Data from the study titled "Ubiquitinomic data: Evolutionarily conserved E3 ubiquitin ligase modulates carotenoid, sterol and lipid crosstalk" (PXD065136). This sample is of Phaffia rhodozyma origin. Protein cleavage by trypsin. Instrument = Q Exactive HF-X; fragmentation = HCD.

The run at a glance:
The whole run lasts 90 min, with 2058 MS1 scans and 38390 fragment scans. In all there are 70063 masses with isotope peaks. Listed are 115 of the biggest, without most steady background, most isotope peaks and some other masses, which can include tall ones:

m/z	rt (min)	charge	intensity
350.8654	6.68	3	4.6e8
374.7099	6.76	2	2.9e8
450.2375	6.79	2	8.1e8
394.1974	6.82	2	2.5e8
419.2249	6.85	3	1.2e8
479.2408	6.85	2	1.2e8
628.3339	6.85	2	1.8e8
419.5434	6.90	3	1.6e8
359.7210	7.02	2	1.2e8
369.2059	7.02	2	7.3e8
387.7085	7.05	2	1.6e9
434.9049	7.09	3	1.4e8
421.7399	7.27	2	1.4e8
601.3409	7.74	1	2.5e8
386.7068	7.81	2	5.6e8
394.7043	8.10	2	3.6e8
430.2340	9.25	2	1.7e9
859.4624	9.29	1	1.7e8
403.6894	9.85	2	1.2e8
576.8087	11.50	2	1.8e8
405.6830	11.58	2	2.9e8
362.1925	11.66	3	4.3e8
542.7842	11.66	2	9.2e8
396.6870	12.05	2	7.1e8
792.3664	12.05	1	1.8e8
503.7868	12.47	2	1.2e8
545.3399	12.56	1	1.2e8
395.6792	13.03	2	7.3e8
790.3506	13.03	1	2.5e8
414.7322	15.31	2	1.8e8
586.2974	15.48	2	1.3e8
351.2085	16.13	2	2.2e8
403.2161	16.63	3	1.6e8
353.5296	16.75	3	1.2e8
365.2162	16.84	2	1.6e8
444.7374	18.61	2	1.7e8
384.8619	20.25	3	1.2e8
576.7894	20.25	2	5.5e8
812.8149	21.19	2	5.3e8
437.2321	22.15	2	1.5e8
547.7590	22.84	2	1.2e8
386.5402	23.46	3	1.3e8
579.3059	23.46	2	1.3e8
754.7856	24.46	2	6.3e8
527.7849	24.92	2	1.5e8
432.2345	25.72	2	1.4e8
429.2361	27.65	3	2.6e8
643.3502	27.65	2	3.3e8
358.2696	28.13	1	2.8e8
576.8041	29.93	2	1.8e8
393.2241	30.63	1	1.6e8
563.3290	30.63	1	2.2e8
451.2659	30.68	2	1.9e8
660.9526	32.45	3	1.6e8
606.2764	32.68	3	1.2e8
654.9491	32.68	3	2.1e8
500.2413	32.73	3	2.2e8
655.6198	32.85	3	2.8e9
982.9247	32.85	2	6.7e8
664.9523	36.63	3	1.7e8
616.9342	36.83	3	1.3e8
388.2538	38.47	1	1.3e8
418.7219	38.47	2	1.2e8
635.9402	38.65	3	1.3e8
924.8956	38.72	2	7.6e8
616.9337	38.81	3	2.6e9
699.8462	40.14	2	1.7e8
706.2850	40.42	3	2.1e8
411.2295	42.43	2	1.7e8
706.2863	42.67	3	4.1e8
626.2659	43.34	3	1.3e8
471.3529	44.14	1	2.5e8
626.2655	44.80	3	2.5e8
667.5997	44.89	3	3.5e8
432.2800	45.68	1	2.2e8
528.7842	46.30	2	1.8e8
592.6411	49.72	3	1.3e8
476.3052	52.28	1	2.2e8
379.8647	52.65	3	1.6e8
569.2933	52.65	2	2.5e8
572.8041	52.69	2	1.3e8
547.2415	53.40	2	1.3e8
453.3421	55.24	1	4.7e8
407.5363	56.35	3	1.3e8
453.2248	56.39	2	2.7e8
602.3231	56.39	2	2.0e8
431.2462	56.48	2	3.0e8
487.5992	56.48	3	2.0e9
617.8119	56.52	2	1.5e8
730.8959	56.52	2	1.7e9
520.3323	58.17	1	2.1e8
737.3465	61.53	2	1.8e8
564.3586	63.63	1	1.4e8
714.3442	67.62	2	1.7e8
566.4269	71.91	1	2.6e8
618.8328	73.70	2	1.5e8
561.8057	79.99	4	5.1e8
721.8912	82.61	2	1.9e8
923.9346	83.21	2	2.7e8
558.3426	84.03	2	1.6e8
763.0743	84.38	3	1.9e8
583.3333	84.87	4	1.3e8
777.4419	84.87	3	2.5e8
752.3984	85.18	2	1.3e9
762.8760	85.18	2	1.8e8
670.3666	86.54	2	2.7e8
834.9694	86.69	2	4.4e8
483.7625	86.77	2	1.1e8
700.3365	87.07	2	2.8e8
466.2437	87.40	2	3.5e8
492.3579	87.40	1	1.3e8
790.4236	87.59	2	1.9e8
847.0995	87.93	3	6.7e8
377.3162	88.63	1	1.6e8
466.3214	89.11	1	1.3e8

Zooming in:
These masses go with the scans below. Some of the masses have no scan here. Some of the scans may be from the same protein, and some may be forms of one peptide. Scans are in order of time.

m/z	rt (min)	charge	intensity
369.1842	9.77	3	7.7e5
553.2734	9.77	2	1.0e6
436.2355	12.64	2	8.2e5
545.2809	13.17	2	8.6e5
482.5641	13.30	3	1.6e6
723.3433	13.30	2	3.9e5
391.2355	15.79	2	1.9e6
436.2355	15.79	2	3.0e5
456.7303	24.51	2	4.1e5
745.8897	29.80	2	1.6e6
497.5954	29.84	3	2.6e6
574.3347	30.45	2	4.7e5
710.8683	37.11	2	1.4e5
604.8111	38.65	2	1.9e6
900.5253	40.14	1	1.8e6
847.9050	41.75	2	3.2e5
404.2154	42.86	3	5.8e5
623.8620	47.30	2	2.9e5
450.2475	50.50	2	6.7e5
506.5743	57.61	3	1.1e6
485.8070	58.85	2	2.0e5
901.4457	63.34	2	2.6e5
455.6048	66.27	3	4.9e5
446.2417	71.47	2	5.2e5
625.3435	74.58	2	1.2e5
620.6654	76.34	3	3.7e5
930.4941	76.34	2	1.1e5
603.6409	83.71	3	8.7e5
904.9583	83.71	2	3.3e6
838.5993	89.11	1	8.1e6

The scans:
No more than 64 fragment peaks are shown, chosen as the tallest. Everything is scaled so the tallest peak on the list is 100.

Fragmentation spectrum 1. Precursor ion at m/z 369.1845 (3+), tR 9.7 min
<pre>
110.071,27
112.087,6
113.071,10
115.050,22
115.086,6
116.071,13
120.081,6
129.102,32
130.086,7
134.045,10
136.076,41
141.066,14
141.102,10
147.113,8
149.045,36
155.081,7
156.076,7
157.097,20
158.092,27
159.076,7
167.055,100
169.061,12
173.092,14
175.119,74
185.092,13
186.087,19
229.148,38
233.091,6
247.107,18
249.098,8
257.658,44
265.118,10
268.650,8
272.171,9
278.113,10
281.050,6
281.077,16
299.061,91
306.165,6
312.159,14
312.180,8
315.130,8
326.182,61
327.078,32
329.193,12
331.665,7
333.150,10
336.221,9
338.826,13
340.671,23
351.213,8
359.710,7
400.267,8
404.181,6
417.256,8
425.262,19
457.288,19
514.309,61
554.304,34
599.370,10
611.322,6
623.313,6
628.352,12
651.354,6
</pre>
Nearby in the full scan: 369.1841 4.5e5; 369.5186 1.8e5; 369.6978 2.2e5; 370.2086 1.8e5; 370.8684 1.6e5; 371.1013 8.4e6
Annotated peaks: 175.119: y1 +R; 417.256: y2 +K[+114.0429]; 514.309: y3 +P; 257.658: y3++; 628.352: y4 +N; 186.087: b2 +NA; 315.130: b3 +E; 611.322: y4-NH3; 306.165: y4-NH3++; 169.061: b2-NH3; 158.092: a2; 112.087: immonium R-NH3; 136.076: immonium Y
Likeliest peptide: NAEYNPK[+114.0429]R (99%)
Source protein: Tbp-domain-containing protein (A0A0F7SIL3, Phaffia rhodozyma)

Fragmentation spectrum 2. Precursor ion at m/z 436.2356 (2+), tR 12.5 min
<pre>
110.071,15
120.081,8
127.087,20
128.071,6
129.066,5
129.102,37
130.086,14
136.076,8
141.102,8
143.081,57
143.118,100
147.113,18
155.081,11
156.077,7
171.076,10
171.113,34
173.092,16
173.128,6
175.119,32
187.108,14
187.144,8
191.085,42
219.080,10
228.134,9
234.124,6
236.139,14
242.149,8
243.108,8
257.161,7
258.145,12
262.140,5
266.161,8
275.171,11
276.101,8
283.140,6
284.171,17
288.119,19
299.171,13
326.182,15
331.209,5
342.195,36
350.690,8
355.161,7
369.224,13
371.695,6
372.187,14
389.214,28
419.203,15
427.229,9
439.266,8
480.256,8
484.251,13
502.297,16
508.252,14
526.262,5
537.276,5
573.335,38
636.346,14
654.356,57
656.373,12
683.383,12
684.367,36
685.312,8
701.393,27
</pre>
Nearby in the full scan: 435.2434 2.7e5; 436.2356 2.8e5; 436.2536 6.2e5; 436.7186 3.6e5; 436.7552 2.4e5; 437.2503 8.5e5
Annotated peaks: 175.119: y1 +R; 369.224: y3 +PP; 656.373: y6 +SSL; 427.229: precursor-H2O++
Likeliest peptide: TNSSLPPR (90%)
Source protein: Sugar phosphate phosphatase (A0A0F7SWN9, Phaffia rhodozyma)
Probable co-eluting peptide: AVQALNQK (2+), giving 147.113: y1; 171.113: b2; 275.171: y2; 299.171: b3; 389.214: y3; 502.297: y4; 573.335: y5; 701.393: y6

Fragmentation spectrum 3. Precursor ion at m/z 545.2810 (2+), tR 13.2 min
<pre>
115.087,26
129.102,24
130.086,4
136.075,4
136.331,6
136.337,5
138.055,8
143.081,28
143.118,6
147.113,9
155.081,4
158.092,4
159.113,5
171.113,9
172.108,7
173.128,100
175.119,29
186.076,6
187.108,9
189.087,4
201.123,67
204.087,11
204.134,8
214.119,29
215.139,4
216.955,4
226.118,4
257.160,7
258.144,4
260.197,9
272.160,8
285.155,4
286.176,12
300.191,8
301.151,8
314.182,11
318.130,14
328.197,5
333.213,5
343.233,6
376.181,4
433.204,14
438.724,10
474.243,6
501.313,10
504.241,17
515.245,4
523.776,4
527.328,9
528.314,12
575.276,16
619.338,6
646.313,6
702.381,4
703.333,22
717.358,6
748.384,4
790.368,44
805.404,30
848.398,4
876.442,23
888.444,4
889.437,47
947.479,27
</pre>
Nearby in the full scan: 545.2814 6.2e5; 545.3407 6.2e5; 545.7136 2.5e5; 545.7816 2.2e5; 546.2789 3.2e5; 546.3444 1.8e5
Annotated peaks: 147.113: y1 +K; 204.134: y2 +G; 376.181: y4 +GD; 433.204: y5 +G; 504.241: y6 +A; 575.276: y7 +A; 646.313: y8 +A; 703.333: y9 +G; 790.368: y10 +S; 889.437: y11 +V; 201.123: b2 +TV; 300.191: b3 +V; 129.102: y1-H2O; 130.086: y1-NH3; 187.108: y2-NH3; 301.151: y3-H2O; 173.128: a2; 115.087: internal-AA-CO; 143.081: internal-AA; 214.119: internal-AAA; 286.176: internal-VVS
Likeliest peptide: TVVSGAAAGGDGK (99%)
Source protein: Nuclear distribution protein PAC1 (PAC1, A0A0F7STI2, Phaffia rhodozyma)

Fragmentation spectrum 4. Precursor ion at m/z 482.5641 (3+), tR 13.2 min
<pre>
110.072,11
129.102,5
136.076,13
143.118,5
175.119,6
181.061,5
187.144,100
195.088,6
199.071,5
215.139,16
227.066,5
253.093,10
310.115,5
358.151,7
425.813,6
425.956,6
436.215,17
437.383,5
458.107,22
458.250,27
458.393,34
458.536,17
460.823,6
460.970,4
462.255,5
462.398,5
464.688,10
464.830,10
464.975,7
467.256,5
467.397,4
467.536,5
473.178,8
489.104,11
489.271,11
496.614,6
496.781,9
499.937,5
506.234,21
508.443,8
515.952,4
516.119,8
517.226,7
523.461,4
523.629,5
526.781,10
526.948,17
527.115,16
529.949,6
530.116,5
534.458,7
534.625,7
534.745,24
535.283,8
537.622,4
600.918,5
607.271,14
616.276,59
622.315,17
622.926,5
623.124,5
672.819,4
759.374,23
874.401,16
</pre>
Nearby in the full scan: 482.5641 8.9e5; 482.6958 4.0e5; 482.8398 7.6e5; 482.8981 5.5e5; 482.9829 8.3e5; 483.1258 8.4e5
Annotated peaks: 175.119: y1 +R; 436.215: y4 +SSS; 535.283: y5 +V; 622.315: y6 +S; 759.374: y7 +H; 874.401: y8 +D; 506.234: y9++ +H; 534.745: y10++ +G; 616.276: y11++ +Y; 672.819: y12++ +L; 215.139: b2 +TL; 607.271: y11-H2O++; 187.144: a2; 195.088: internal-GH; 253.093: internal-HD; 310.115: internal-GHD; 358.151: internal-YGH; 473.178: internal-YGHD; 110.072: immonium H; 136.076: immonium Y
Likeliest peptide: TLYGHDHSVSSSR (99%)
Source protein: Nuclear distribution protein PAC1 (PAC1, A0A0F7STI2, Phaffia rhodozyma)

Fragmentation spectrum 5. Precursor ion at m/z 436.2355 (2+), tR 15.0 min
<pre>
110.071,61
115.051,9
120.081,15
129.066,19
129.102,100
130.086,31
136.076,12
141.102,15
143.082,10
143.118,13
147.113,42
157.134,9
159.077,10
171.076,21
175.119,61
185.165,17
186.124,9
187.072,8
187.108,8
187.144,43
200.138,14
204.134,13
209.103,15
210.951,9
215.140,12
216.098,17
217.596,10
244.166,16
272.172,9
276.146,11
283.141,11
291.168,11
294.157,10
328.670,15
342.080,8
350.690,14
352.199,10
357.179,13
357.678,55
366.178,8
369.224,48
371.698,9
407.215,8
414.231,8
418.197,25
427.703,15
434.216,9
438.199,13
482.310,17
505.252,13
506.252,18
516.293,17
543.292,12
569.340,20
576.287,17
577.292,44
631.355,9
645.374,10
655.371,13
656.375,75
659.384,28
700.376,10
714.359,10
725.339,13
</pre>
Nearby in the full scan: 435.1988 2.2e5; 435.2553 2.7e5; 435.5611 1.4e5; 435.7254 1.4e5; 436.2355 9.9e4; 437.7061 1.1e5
Same precursor as scan 2, but 3 min later. The peaks in common include scan 2's y1, y3 and y6.
Annotated peaks: 175.119: y1 +R; 272.172: y2 +P; 369.224: y3 +P; 482.310: y4 +L; 569.340: y5 +S; 656.375: y6 +S; 216.098: b2 +TN; 352.199: y3-NH3
Likeliest peptide: TNSSLPPR (99%)
Source protein: Sugar phosphate phosphatase (A0A0F7SWN9, Phaffia rhodozyma)

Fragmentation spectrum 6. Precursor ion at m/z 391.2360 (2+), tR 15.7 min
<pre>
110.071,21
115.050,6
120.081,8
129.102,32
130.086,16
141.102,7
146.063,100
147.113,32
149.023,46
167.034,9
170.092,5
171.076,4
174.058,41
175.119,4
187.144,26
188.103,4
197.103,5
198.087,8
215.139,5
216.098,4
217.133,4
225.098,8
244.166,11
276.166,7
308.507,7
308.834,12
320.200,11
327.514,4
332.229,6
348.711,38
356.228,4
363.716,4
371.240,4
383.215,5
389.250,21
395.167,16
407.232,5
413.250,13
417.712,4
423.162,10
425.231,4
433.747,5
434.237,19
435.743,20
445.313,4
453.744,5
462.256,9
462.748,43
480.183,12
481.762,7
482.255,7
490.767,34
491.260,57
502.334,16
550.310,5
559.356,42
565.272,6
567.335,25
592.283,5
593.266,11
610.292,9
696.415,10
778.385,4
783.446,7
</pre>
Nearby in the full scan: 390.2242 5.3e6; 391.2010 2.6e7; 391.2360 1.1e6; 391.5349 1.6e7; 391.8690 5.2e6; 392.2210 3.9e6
Annotated peaks: 175.119: y1 +R; 383.215: y3 +HA; 567.335: y5 +AL; 215.139: b2 +TI; 550.310: y5-NH3; 187.144: a2; 110.071: immonium H
Likeliest peptide: TIALHAR (65%); else something else (35%)
Source protein: Tbp-domain-containing protein (A0A0F7SIL3, Phaffia rhodozyma), if the peptide is right

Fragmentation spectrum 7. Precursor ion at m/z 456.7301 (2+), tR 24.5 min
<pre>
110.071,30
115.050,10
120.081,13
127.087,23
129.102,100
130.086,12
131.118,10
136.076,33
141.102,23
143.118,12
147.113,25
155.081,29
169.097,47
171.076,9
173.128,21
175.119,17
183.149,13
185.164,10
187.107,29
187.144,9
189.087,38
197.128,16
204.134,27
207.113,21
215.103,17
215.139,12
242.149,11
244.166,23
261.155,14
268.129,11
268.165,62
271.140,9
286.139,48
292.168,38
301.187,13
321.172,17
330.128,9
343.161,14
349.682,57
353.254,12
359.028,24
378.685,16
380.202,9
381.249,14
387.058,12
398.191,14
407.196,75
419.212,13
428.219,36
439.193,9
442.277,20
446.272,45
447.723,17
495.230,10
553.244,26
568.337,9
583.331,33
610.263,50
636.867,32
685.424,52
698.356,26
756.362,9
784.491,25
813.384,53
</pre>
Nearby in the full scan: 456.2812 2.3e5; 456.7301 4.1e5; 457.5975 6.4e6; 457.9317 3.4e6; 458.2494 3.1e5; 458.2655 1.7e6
Annotated peaks: no assignments
Likeliest peptide: no reliable match

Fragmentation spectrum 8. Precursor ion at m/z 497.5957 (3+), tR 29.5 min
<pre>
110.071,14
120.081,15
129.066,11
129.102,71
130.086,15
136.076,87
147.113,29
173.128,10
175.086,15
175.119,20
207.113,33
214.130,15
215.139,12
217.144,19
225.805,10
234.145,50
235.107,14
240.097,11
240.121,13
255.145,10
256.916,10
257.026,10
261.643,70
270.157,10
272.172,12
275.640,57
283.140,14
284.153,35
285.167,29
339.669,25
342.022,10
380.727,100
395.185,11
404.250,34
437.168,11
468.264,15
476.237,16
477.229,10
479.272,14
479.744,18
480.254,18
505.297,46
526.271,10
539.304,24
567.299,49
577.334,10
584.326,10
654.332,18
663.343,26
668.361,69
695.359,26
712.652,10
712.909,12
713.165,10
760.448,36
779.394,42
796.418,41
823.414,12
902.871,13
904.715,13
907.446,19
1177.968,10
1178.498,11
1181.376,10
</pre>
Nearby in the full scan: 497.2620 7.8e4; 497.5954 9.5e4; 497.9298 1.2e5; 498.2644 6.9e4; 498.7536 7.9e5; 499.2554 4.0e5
Annotated peaks: 147.113: y1 +K; 234.145: y2 +S; 404.250: y4 +GL; 505.297: y5 +T; 668.361: y6 +Y; 796.418: y7 +Q; 214.130: b2 +GR; 285.167: b3 +A; 567.299: b6 +PNA; 284.153: b6++; 695.359: b7 +Q; 823.414: b8 +Q; 129.102: y1-H2O; 130.086: y1-NH3; 779.394: y7-NH3; 907.446: y8-NH3; 240.121: b5-NH3++; 275.640: b6-NH3++; 339.669: b7-NH3++; 539.304: a6; 283.140: internal-APN; 136.076: immonium Y
Likeliest peptide: GRAPNAQQYTGLSK (99%)
Source protein: ATPeFF, ATP17 (A0A0F7SUQ4, Phaffia rhodozyma)

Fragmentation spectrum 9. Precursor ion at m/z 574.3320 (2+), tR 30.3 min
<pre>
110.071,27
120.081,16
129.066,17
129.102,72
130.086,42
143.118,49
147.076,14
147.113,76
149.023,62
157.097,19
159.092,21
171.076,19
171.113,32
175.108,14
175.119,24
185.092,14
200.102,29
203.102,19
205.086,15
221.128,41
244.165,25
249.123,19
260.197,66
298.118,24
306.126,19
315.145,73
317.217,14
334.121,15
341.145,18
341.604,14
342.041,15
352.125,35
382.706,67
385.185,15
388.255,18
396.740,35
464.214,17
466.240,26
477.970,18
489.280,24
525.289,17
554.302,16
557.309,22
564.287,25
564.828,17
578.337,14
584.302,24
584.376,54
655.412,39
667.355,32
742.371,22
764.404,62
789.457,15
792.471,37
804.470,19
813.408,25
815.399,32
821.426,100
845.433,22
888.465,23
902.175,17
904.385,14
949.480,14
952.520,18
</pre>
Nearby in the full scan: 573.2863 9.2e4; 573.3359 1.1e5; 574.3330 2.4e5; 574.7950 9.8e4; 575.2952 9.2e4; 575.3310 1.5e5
Annotated peaks: 147.113: y1 +K; 260.197: y2 +I; 317.217: y3 +G; 388.255: y4 +A; 584.376: y6 +PV; 655.412: y7 +A; 792.471: y8 +H; 396.740: y8++; 489.280: y10++ +GQ; 171.113: b2 +GI; 564.287: b6; 888.465: b10; 129.102: y1-H2O; 130.086: y1-NH3; 143.118: a2; 110.071: immonium H
Likeliest peptide: GIGQHAPVAGIK (99%)
Source protein: Alcohol dehydrogenase, class IV (A0A0F7SMQ9, Phaffia rhodozyma)

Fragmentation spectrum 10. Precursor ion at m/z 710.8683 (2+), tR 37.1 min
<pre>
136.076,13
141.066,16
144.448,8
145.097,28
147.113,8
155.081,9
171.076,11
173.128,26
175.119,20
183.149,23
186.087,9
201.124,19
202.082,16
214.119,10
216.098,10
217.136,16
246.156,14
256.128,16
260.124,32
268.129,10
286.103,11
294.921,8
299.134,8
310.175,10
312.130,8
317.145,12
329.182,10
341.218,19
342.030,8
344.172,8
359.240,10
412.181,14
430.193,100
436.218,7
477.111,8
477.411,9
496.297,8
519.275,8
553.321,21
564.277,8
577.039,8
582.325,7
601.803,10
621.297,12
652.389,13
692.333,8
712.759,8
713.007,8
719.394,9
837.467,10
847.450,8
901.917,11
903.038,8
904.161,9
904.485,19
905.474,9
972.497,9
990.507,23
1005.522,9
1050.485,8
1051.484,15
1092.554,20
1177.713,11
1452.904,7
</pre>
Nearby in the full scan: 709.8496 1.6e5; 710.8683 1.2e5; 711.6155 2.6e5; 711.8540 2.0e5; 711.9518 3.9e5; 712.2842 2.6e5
Annotated peaks: 147.113: y1 +K; 519.275: y5; 719.394: y7 +SL; 847.450: y9 +GA; 1005.522: y11 +TG; 1092.554: y12 +S; 201.124: b2 +SL; 329.182: b3 +Q; 601.803: y13-H2O++; 173.128: a2
Likeliest peptide: SLQSTGGASLAATEK (99%)
Source protein: Sugar phosphate phosphatase (A0A0F7SWN9, Phaffia rhodozyma)

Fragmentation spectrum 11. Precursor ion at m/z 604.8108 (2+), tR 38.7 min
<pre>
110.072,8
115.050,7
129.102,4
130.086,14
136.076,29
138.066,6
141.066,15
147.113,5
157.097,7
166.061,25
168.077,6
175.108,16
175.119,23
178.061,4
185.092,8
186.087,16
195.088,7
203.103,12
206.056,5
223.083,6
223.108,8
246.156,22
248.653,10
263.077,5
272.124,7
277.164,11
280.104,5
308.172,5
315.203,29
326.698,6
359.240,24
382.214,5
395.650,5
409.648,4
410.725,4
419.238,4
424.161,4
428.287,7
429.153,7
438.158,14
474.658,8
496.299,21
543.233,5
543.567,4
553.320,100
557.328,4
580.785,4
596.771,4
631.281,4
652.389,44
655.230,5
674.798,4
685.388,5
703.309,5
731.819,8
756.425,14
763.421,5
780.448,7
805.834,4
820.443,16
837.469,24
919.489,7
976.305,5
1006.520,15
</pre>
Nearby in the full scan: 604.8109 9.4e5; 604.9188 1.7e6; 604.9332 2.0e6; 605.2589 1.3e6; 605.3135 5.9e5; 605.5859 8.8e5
Annotated peaks: 147.113: y1 +K; 315.203: y3 +PA; 428.287: y4 +L; 557.328: y5 +E; 685.388: y6 +Q; 756.425: y7 +A; 919.489: y8 +Y; 1006.520: y9 +S; 203.103: b2 +TT; 129.102: y1-H2O; 130.086: y1-NH3; 185.092: b2-H2O; 272.124: b3-H2O; 175.108: a2; 136.076: immonium Y
Likeliest peptide: TTSYAQELPAK (99%)
Source protein: Exosome 3'-5' exoribonuclease complex, subunit PM/SCL-100 (Rrp6) (A0A0F7SGG9, Phaffia rhodozyma)

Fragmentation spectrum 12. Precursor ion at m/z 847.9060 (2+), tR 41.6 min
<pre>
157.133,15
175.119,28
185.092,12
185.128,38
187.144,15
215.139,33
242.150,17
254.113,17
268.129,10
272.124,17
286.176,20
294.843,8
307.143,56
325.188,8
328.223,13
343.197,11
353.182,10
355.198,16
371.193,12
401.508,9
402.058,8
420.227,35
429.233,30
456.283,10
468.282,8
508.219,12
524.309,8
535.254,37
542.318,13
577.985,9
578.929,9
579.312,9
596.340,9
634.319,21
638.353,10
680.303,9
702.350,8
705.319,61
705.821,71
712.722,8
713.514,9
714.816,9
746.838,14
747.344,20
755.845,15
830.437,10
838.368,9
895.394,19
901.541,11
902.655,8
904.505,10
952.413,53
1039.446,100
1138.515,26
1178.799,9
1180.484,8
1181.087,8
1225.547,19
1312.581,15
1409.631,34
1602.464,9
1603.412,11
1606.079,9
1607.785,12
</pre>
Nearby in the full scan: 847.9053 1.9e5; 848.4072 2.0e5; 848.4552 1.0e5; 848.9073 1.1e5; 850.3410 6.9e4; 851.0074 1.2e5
Annotated peaks: 175.119: y1 +R; 508.219: y4 +SMD; 680.303: y6 +TA; 838.368: y8 +GT; 895.394: y9 +G; 952.413: y10 +G; 1039.446: y11 +S; 1138.515: y12 +V; 1225.547: y13 +S; 1312.581: y14 +S; 1409.631: y15 +P; 705.319: y15++; 755.845: y16++ +T; 185.128: b2 +IA; 286.176: b3 +T; 746.838: y16-H2O++; 638.353: b7-H2O; 157.133: a2; 185.092: internal-PS; 254.113: internal-PSS-H2O; 272.124: internal-PSS; 371.193: internal-PSSV; 705.821: y15++ 13C; 747.344: y16-H2O++ 13C
Likeliest peptide: IATPSSVSGGGTTASMDR (99%)
Source protein: ATPeFF, ATP17 (A0A0F7SUQ4, Phaffia rhodozyma)

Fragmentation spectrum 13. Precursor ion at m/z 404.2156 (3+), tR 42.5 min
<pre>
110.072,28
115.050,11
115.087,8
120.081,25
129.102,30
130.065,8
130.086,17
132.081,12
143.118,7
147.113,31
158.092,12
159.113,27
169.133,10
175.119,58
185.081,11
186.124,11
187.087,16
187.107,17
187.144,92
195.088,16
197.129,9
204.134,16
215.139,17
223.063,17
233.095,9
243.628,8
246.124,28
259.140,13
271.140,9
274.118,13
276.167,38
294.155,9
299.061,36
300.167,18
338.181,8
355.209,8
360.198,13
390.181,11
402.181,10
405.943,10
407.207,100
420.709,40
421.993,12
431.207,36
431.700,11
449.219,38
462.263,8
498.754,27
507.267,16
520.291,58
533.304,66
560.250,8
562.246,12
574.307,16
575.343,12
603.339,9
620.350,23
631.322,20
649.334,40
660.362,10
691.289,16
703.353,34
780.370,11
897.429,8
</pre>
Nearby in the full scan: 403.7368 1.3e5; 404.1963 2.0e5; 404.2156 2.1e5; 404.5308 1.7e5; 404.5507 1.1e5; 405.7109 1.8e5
Annotated peaks: 175.119: y1 +R; 574.307: y4 +NWV; 703.353: y5 +E; 420.709: y6++ +H; 897.429: y7 +G; 449.219: y7++; 498.754: y8++ +V; 215.139: b2 +TL; 158.092: y1-NH3; 197.129: b2-H2O; 187.144: a2; 294.155: internal-VGH; 110.072: immonium H
Likeliest peptide: TLVGHENWVR (99%)
Source protein: Nuclear distribution protein PAC1 (PAC1, A0A0F7STI2, Phaffia rhodozyma)

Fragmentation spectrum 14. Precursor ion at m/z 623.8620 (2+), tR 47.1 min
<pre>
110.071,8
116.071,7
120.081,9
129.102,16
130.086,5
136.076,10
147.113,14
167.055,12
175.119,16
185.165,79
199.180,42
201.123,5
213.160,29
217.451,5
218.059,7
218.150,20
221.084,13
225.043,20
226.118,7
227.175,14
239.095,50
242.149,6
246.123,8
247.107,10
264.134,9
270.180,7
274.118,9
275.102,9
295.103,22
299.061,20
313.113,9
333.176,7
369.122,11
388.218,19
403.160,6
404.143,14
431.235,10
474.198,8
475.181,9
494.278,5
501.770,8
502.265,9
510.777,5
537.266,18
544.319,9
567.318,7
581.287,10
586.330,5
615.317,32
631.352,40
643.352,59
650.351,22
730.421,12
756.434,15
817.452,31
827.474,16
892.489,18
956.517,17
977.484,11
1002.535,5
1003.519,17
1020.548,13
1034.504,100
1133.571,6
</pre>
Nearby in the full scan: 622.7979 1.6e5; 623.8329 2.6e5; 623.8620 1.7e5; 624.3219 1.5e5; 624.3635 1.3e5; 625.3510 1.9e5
Annotated peaks: 147.113: y1 +K; 218.150: y2 +A; 333.176: y3 +D; 537.266: y5 +GF; 650.351: y6 +L; 892.489: y7 +K[+114.0429]; 1020.548: y8 +Q; 510.777: y8++; 567.318: y9++ +I; 227.175: b2 +II; 129.102: y1-H2O; 130.086: y1-NH3; 201.123: y2-NH3; 1002.535: y8-H2O; 1003.519: y8-NH3; 501.770: y8-H2O++; 502.265: y8-NH3++; 199.180: a2; 120.081: immonium F
Likeliest peptide: IIQK[+114.0429]LGFDAK (99%)
Source protein: Tbp-domain-containing protein (A0A0F7SIL3, Phaffia rhodozyma)
Probable co-eluting peptide: IVGC[+57.0215]SVSLANAR (2+), giving 175.119: y1; 213.160: b2; 270.180: b3; 431.235: y4; 544.319: y5; 631.352: y6; 730.421: y7; 817.452: y8; 977.484: y9; 1034.504: y10; 1133.571: y11

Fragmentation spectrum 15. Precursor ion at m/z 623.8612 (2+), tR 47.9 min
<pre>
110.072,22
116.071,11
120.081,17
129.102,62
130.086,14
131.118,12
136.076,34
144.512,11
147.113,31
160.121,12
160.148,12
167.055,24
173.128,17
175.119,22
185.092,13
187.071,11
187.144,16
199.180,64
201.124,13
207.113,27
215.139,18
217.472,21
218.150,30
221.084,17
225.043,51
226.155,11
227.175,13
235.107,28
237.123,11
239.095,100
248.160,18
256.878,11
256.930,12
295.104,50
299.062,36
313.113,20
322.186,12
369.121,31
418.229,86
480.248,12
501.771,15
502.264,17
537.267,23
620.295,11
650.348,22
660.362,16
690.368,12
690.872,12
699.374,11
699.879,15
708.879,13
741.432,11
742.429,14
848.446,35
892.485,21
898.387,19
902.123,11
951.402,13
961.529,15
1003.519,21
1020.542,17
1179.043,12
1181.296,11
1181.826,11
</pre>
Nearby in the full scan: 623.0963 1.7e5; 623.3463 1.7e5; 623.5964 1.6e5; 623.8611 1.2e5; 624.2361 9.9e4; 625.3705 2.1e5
Same precursor as scan 14. The peaks in common include that scan's b2, y1, y2, y5, y6, y7 and y8.
Annotated peaks: 147.113: y1 +K; 218.150: y2 +A; 480.248: y4 +FD; 537.267: y5 +G; 650.348: y6 +L; 892.485: y7 +K[+114.0429]; 1020.542: y8 +Q; 227.175: b2 +II; 129.102: y1-H2O; 130.086: y1-NH3; 201.124: y2-NH3; 1003.519: y8-NH3; 501.771: y8-H2O++; 502.264: y8-NH3++; 199.180: a2; 120.081: immonium F
Likeliest peptide: IIQK[+114.0429]LGFDAK (99%)
Source protein: Tbp-domain-containing protein (A0A0F7SIL3, Phaffia rhodozyma)

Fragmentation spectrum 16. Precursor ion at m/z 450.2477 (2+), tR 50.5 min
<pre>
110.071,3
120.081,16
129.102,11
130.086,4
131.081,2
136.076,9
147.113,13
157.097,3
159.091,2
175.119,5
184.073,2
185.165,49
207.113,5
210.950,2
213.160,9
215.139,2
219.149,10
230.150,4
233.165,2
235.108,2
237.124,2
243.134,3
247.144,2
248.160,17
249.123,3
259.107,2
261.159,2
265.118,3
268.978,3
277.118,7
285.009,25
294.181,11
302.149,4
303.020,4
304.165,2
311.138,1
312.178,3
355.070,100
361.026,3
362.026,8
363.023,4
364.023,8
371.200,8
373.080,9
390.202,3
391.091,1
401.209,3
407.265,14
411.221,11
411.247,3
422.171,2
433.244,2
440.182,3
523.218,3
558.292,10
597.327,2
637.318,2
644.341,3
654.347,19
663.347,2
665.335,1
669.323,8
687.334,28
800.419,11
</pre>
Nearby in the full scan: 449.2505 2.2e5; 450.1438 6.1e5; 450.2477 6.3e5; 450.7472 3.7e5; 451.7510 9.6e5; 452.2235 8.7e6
Annotated peaks: 147.113: y1 +K; 248.160: y2 +T; 411.221: y3 +Y; 558.292: y4 +F; 687.334: y5 +E; 800.419: y6 +I; 213.160: b2 +VI; 129.102: y1-H2O; 130.086: y1-NH3; 230.150: y2-H2O; 669.323: y5-H2O; 185.165: a2; 390.202: internal-IEF; 422.171: internal-EFY-H2O; 440.182: internal-EFY; 120.081: immonium F; 136.076: immonium Y
Likeliest peptide: VIEFYTK (99%)
Source protein: ATPeFF, ATP17 (A0A0F7SUQ4, Phaffia rhodozyma)
Probable co-eluting peptide: VFGWVHR (2+), giving 175.119: y1; 247.144: b2; 304.165: b3; 312.178: y2; 411.247: y3; 597.327: y4; 654.347: y5

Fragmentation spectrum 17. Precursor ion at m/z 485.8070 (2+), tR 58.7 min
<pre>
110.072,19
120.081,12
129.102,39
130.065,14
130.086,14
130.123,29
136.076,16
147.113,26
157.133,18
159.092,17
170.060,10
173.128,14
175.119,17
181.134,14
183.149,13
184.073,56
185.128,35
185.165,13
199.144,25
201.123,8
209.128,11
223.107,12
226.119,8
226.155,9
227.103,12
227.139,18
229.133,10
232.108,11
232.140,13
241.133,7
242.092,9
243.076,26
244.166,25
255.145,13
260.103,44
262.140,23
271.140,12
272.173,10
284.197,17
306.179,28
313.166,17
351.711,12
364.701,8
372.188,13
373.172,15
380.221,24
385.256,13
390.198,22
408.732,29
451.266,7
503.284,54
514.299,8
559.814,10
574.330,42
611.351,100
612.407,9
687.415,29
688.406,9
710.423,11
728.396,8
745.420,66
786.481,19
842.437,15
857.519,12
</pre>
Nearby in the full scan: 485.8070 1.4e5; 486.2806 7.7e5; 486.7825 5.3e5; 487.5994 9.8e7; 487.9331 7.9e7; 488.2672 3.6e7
Annotated peaks: 175.119: y1 +R; 574.330: y6; 687.415: y7 +I; 786.481: y8 +V; 857.519: y9 +A; 185.128: b2 +IA; 284.197: b3 +V; 157.133: a2
Likeliest peptide: IAVIAGIGTR (99%)
Source protein: Elongator complex protein 3 (A0A0F7SNH8, Phaffia rhodozyma)

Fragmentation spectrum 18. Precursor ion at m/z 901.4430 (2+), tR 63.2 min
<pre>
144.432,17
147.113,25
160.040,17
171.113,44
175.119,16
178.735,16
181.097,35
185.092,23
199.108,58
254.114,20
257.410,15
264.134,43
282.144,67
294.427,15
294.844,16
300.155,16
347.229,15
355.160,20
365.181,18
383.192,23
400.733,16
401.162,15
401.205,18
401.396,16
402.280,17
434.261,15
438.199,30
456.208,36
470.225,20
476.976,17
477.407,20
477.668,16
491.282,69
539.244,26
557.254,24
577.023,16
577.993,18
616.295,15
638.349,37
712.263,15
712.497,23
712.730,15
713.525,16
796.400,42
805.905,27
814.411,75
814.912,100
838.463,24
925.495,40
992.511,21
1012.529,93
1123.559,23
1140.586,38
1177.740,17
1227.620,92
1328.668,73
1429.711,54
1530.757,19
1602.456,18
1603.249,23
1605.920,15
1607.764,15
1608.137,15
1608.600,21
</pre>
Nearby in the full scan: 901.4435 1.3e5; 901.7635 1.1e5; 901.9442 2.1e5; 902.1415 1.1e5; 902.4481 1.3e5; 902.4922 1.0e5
Annotated peaks: 147.113: y1 +K; 347.229: y3 +SL; 434.261: y4 +S; 491.282: y5 +G; 638.349: y6 +F; 838.463: y8 +SL; 925.495: y9 +S; 1012.529: y10 +S; 1140.586: y11 +Q; 1227.620: y12 +S; 1328.668: y13 +T; 1429.711: y14 +T; 1530.757: y15 +T; 814.411: y16++ +P; 1123.559: y11-NH3; 805.905: y16-NH3++; 254.114: b3-H2O; 355.160: b4-H2O; 456.208: b5-H2O; 557.254: b6-H2O; 171.113: internal-PT-CO; 181.097: internal-PT-H2O; 185.092: internal-SP; 199.108: internal-PT; 282.144: internal-PTT-H2O; 300.155: internal-PTT; 401.205: internal-PTTT; 616.295: internal-PTTTSQ; 814.912: y16++ 13C
Likeliest peptide: SSPTTTSQSSSLFGSSLK (99%)
Source protein: Exosome 3'-5' exoribonuclease complex, subunit PM/SCL-100 (Rrp6) (A0A0F7SGG9, Phaffia rhodozyma)

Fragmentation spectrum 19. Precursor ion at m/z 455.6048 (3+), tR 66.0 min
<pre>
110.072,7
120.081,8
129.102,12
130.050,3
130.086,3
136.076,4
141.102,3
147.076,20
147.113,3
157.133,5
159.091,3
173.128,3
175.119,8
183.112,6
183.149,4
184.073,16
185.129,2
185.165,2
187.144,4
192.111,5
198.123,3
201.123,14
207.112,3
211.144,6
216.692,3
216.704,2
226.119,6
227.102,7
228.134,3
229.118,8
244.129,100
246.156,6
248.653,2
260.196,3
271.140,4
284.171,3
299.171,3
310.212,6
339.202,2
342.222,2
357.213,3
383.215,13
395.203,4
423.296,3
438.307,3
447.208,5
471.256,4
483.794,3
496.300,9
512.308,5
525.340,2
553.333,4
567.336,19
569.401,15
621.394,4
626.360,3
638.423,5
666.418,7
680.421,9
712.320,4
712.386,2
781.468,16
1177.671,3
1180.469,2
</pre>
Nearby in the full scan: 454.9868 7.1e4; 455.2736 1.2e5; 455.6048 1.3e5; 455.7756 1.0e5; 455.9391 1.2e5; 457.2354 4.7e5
Annotated peaks: 175.119: y1 +R; 246.156: y2 +A; 383.215: y3 +H; 192.111: y3++; 496.300: y4 +L; 248.653: y4++; 567.336: y5 +A; 284.171: y5++; 680.421: y6 +I; 781.468: y7 +T; 512.308: y8++ +K[+114.0429]; 626.360: y10++ +DL; 229.118: b2 +LD; 201.123: a2; 471.256: internal-DLK[+114.0429]; 110.072: immonium H
Likeliest peptide: LDLK[+114.0429]TIALHAR (99%)
Source protein: Tbp-domain-containing protein (A0A0F7SIL3, Phaffia rhodozyma)

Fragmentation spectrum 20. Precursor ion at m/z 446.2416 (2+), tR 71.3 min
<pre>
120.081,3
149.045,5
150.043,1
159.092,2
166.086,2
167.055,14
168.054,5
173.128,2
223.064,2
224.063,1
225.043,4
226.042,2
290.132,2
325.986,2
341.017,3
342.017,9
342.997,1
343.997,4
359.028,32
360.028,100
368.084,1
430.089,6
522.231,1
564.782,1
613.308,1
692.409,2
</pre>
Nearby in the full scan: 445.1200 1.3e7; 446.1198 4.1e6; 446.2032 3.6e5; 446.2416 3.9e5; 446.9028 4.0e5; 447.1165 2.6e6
Annotated peaks: 290.132: a2; 159.092: immonium W
Likeliest peptide: MWNLISK (60%); else something else (40%)
Source protein: Sugar phosphate phosphatase (A0A0F7SWN9, Phaffia rhodozyma), if the peptide is right

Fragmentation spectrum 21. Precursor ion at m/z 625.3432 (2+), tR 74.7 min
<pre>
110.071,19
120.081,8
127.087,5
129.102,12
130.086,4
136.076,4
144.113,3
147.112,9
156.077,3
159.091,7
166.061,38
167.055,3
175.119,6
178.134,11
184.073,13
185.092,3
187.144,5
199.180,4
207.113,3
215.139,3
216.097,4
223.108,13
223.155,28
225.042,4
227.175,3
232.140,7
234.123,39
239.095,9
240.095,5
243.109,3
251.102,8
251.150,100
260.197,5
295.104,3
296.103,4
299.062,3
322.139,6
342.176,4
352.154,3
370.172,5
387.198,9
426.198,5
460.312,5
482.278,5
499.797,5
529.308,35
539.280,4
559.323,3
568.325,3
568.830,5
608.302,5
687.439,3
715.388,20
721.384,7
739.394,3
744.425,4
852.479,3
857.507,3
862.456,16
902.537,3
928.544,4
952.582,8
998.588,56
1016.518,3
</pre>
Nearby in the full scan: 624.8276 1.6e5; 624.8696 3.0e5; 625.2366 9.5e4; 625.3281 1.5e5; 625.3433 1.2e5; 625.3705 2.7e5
Annotated peaks: 147.112: y1 +K; 260.197: y2 +I; 744.425: y7; 857.507: y8 +I; 928.544: y9 +A; 251.102: b2 +SY; 322.139: b3 +A; 129.102: y1-H2O; 130.086: y1-NH3; 223.108: a2; 136.076: immonium Y
Likeliest peptide: SYAAIQELGGIK (90%)
Source protein: Nuclear distribution protein PAC1 (PAC1, A0A0F7STI2, Phaffia rhodozyma)

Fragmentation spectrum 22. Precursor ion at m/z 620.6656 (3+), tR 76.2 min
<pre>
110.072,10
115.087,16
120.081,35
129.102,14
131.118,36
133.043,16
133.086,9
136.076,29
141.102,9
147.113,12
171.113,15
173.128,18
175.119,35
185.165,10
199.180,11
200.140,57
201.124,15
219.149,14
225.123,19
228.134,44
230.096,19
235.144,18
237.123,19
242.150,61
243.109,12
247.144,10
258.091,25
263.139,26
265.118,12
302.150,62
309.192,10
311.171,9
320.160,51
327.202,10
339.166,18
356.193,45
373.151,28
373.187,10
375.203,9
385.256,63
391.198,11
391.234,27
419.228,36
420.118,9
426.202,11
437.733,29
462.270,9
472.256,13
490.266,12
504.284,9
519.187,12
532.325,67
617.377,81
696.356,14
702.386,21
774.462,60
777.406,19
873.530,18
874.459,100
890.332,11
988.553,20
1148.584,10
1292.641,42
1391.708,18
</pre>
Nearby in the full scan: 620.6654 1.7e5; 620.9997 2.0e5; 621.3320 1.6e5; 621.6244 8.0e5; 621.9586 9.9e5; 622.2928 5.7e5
Annotated peaks: 175.119: y1 +R; 385.256: y3 +PI; 532.325: y4 +F; 774.462: y5 +K[+114.0429]; 873.530: y6 +V; 988.553: y7 +D; 1148.584: y8 +C[+57.0215]; 1292.641: y10 +GS; 1391.708: y11 +V; 696.356: y11++; 242.150: b2 +IQ; 356.193: b3 +N; 225.123: b2-NH3; 339.166: b3-NH3; 327.202: internal-NIV; 420.118: internal-GSC[+57.0215]D; 120.081: immonium F; 133.043: immonium C(cam)
Likeliest peptide: IQNIVGSC[+57.0215]DVK[+114.0429]FPIR (99%)
Source protein: Tbp-domain-containing protein (A0A0F7SIL3, Phaffia rhodozyma)

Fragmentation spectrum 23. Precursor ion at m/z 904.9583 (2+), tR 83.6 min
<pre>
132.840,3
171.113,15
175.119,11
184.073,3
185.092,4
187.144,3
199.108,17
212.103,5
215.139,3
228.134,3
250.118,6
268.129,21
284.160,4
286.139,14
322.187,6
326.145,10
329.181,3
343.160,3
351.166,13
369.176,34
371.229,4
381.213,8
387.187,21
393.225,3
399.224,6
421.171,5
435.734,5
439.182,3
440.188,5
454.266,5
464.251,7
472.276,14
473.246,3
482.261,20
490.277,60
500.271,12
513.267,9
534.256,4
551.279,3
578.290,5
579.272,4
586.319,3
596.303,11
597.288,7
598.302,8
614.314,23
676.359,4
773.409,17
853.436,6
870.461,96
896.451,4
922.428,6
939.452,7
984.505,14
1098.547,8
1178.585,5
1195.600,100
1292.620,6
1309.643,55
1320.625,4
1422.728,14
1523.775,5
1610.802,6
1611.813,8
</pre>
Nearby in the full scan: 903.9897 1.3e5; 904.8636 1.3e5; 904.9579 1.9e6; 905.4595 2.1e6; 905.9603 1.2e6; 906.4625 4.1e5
Annotated peaks: 175.119: y1 +R; 322.187: y2 +F; 393.225: y3 +A; 490.277: y4 +P; 676.359: y5 +W; 773.409: y6 +P; 870.461: y7 +P; 984.505: y8 +N; 1098.547: y9 +N; 1195.600: y10 +P; 598.302: y10++; 1309.643: y11 +N; 1422.728: y12 +I; 1523.775: y13 +T; 1610.802: y14 +S; 199.108: b2 +TP; 286.139: b3 +S; 387.187: b4 +T; 500.271: b5 +I; 614.314: b6 +N; 939.452: b9 +PNN; 473.246: y4-NH3; 853.436: y7-NH3; 1292.620: y11-NH3; 268.129: b3-H2O; 369.176: b4-H2O; 482.261: b5-H2O; 596.303: b6-H2O; 597.288: b6-NH3; 922.428: b9-NH3; 171.113: a2; 472.276: a5; 586.319: a6; 896.451: precursor-NH3++; 185.092: internal-PS; 187.144: internal-TI-CO; 212.103: internal-NP; 215.139: internal-TI; 228.134: internal-IN; 326.145: internal-NPN; 329.181: internal-TIN; 399.224: internal-PSTI; 440.188: internal-NPNN; 513.267: internal-PSTIN; 1611.813: y14 13C
Likeliest peptide: TPSTINPNNPPWPAFR (99%)
Source protein: Sugar phosphate phosphatase (A0A0F7SWN9, Phaffia rhodozyma)

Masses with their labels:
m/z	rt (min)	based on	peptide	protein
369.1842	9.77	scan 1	NAEYNPK[+114.0429]R	Tbp-domain-containing protein (A0A0F7SIL3)
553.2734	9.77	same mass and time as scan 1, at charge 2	NAEYNPK[+114.0429]R	Tbp-domain-containing protein (A0A0F7SIL3)
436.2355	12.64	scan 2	TNSSLPPR	Sugar phosphate phosphatase (A0A0F7SWN9)
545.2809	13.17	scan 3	TVVSGAAAGGDGK	PAC1
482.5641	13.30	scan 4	TLYGHDHSVSSSR	PAC1
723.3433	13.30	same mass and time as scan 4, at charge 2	TLYGHDHSVSSSR	PAC1
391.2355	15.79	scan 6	TIALHAR (uncertain)	Tbp-domain-containing protein (A0A0F7SIL3), if the peptide is right
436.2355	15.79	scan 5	TNSSLPPR	Sugar phosphate phosphatase (A0A0F7SWN9)
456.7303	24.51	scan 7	unlabelled	-
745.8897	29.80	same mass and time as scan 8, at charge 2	GRAPNAQQYTGLSK	ATPeFF, ATP17 (A0A0F7SUQ4)
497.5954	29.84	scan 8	GRAPNAQQYTGLSK	ATPeFF, ATP17 (A0A0F7SUQ4)
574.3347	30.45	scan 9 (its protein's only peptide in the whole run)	GIGQHAPVAGIK	Alcohol dehydrogenase, class IV (A0A0F7SMQ9) (rests on one peptide)
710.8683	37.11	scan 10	SLQSTGGASLAATEK	Sugar phosphate phosphatase (A0A0F7SWN9)
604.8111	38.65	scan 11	TTSYAQELPAK	Exosome 3'-5' exoribonuclease complex, subunit PM/SCL-100 (Rrp6) (A0A0F7SGG9)
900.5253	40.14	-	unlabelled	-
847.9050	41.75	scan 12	IATPSSVSGGGTTASMDR	ATPeFF, ATP17 (A0A0F7SUQ4)
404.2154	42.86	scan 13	TLVGHENWVR	PAC1
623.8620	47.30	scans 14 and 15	IIQK[+114.0429]LGFDAK	Tbp-domain-containing protein (A0A0F7SIL3)
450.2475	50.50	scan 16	VIEFYTK	ATPeFF, ATP17 (A0A0F7SUQ4)
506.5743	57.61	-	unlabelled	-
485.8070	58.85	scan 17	IAVIAGIGTR	Elongator complex protein 3 (A0A0F7SNH8)
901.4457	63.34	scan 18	SSPTTTSQSSSLFGSSLK	Exosome 3'-5' exoribonuclease complex, subunit PM/SCL-100 (Rrp6) (A0A0F7SGG9)
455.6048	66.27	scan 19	LDLK[+114.0429]TIALHAR	Tbp-domain-containing protein (A0A0F7SIL3)
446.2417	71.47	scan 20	MWNLISK (uncertain)	Sugar phosphate phosphatase (A0A0F7SWN9), if the peptide is right
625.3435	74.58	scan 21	SYAAIQELGGIK	PAC1
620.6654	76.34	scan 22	IQNIVGSC[+57.0215]DVK[+114.0429]FPIR	Tbp-domain-containing protein (A0A0F7SIL3)
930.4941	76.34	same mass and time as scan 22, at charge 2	IQNIVGSC[+57.0215]DVK[+114.0429]FPIR	Tbp-domain-containing protein (A0A0F7SIL3)
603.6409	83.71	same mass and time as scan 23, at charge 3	TPSTINPNNPPWPAFR	Sugar phosphate phosphatase (A0A0F7SWN9)
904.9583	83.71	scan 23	TPSTINPNNPPWPAFR	Sugar phosphate phosphatase (A0A0F7SWN9)
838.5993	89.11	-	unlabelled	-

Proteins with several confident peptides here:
- Scans 1, 14, 15, 19 and 22: 4 peptides of Tbp-domain-containing protein (A0A0F7SIL3, Phaffia rhodozyma). These scans cover residues 107-125, 169-178 and 184-198 of its 267 residues. Scan 6 may belong here too.
- Scans 2, 5, 10 and 23: 3 peptides of Sugar phosphate phosphatase (A0A0F7SWN9, Phaffia rhodozyma). These scans cover residues 25-48 and 272-286 of its 522 residues. Scan 20 may belong here too.
- Scans 3, 4, 13 and 21: 4 peptides of Nuclear distribution protein PAC1 (PAC1, A0A0F7STI2, Phaffia rhodozyma). These scans cover residues 191-203, 293-304, 343-352 and 401-413 of its 442 residues.
- Scans 8, 12 and 16: 3 peptides of ATPeFF, ATP17 (A0A0F7SUQ4, Phaffia rhodozyma). These scans cover residues 10-34 and 38-51 of its 91 residues.
- Scans 11 and 18: 2 peptides of Exosome 3'-5' exoribonuclease complex, subunit PM/SCL-100 (Rrp6) (A0A0F7SGG9, Phaffia rhodozyma). These scans cover residues 22-32 and 663-680 of its 907 residues.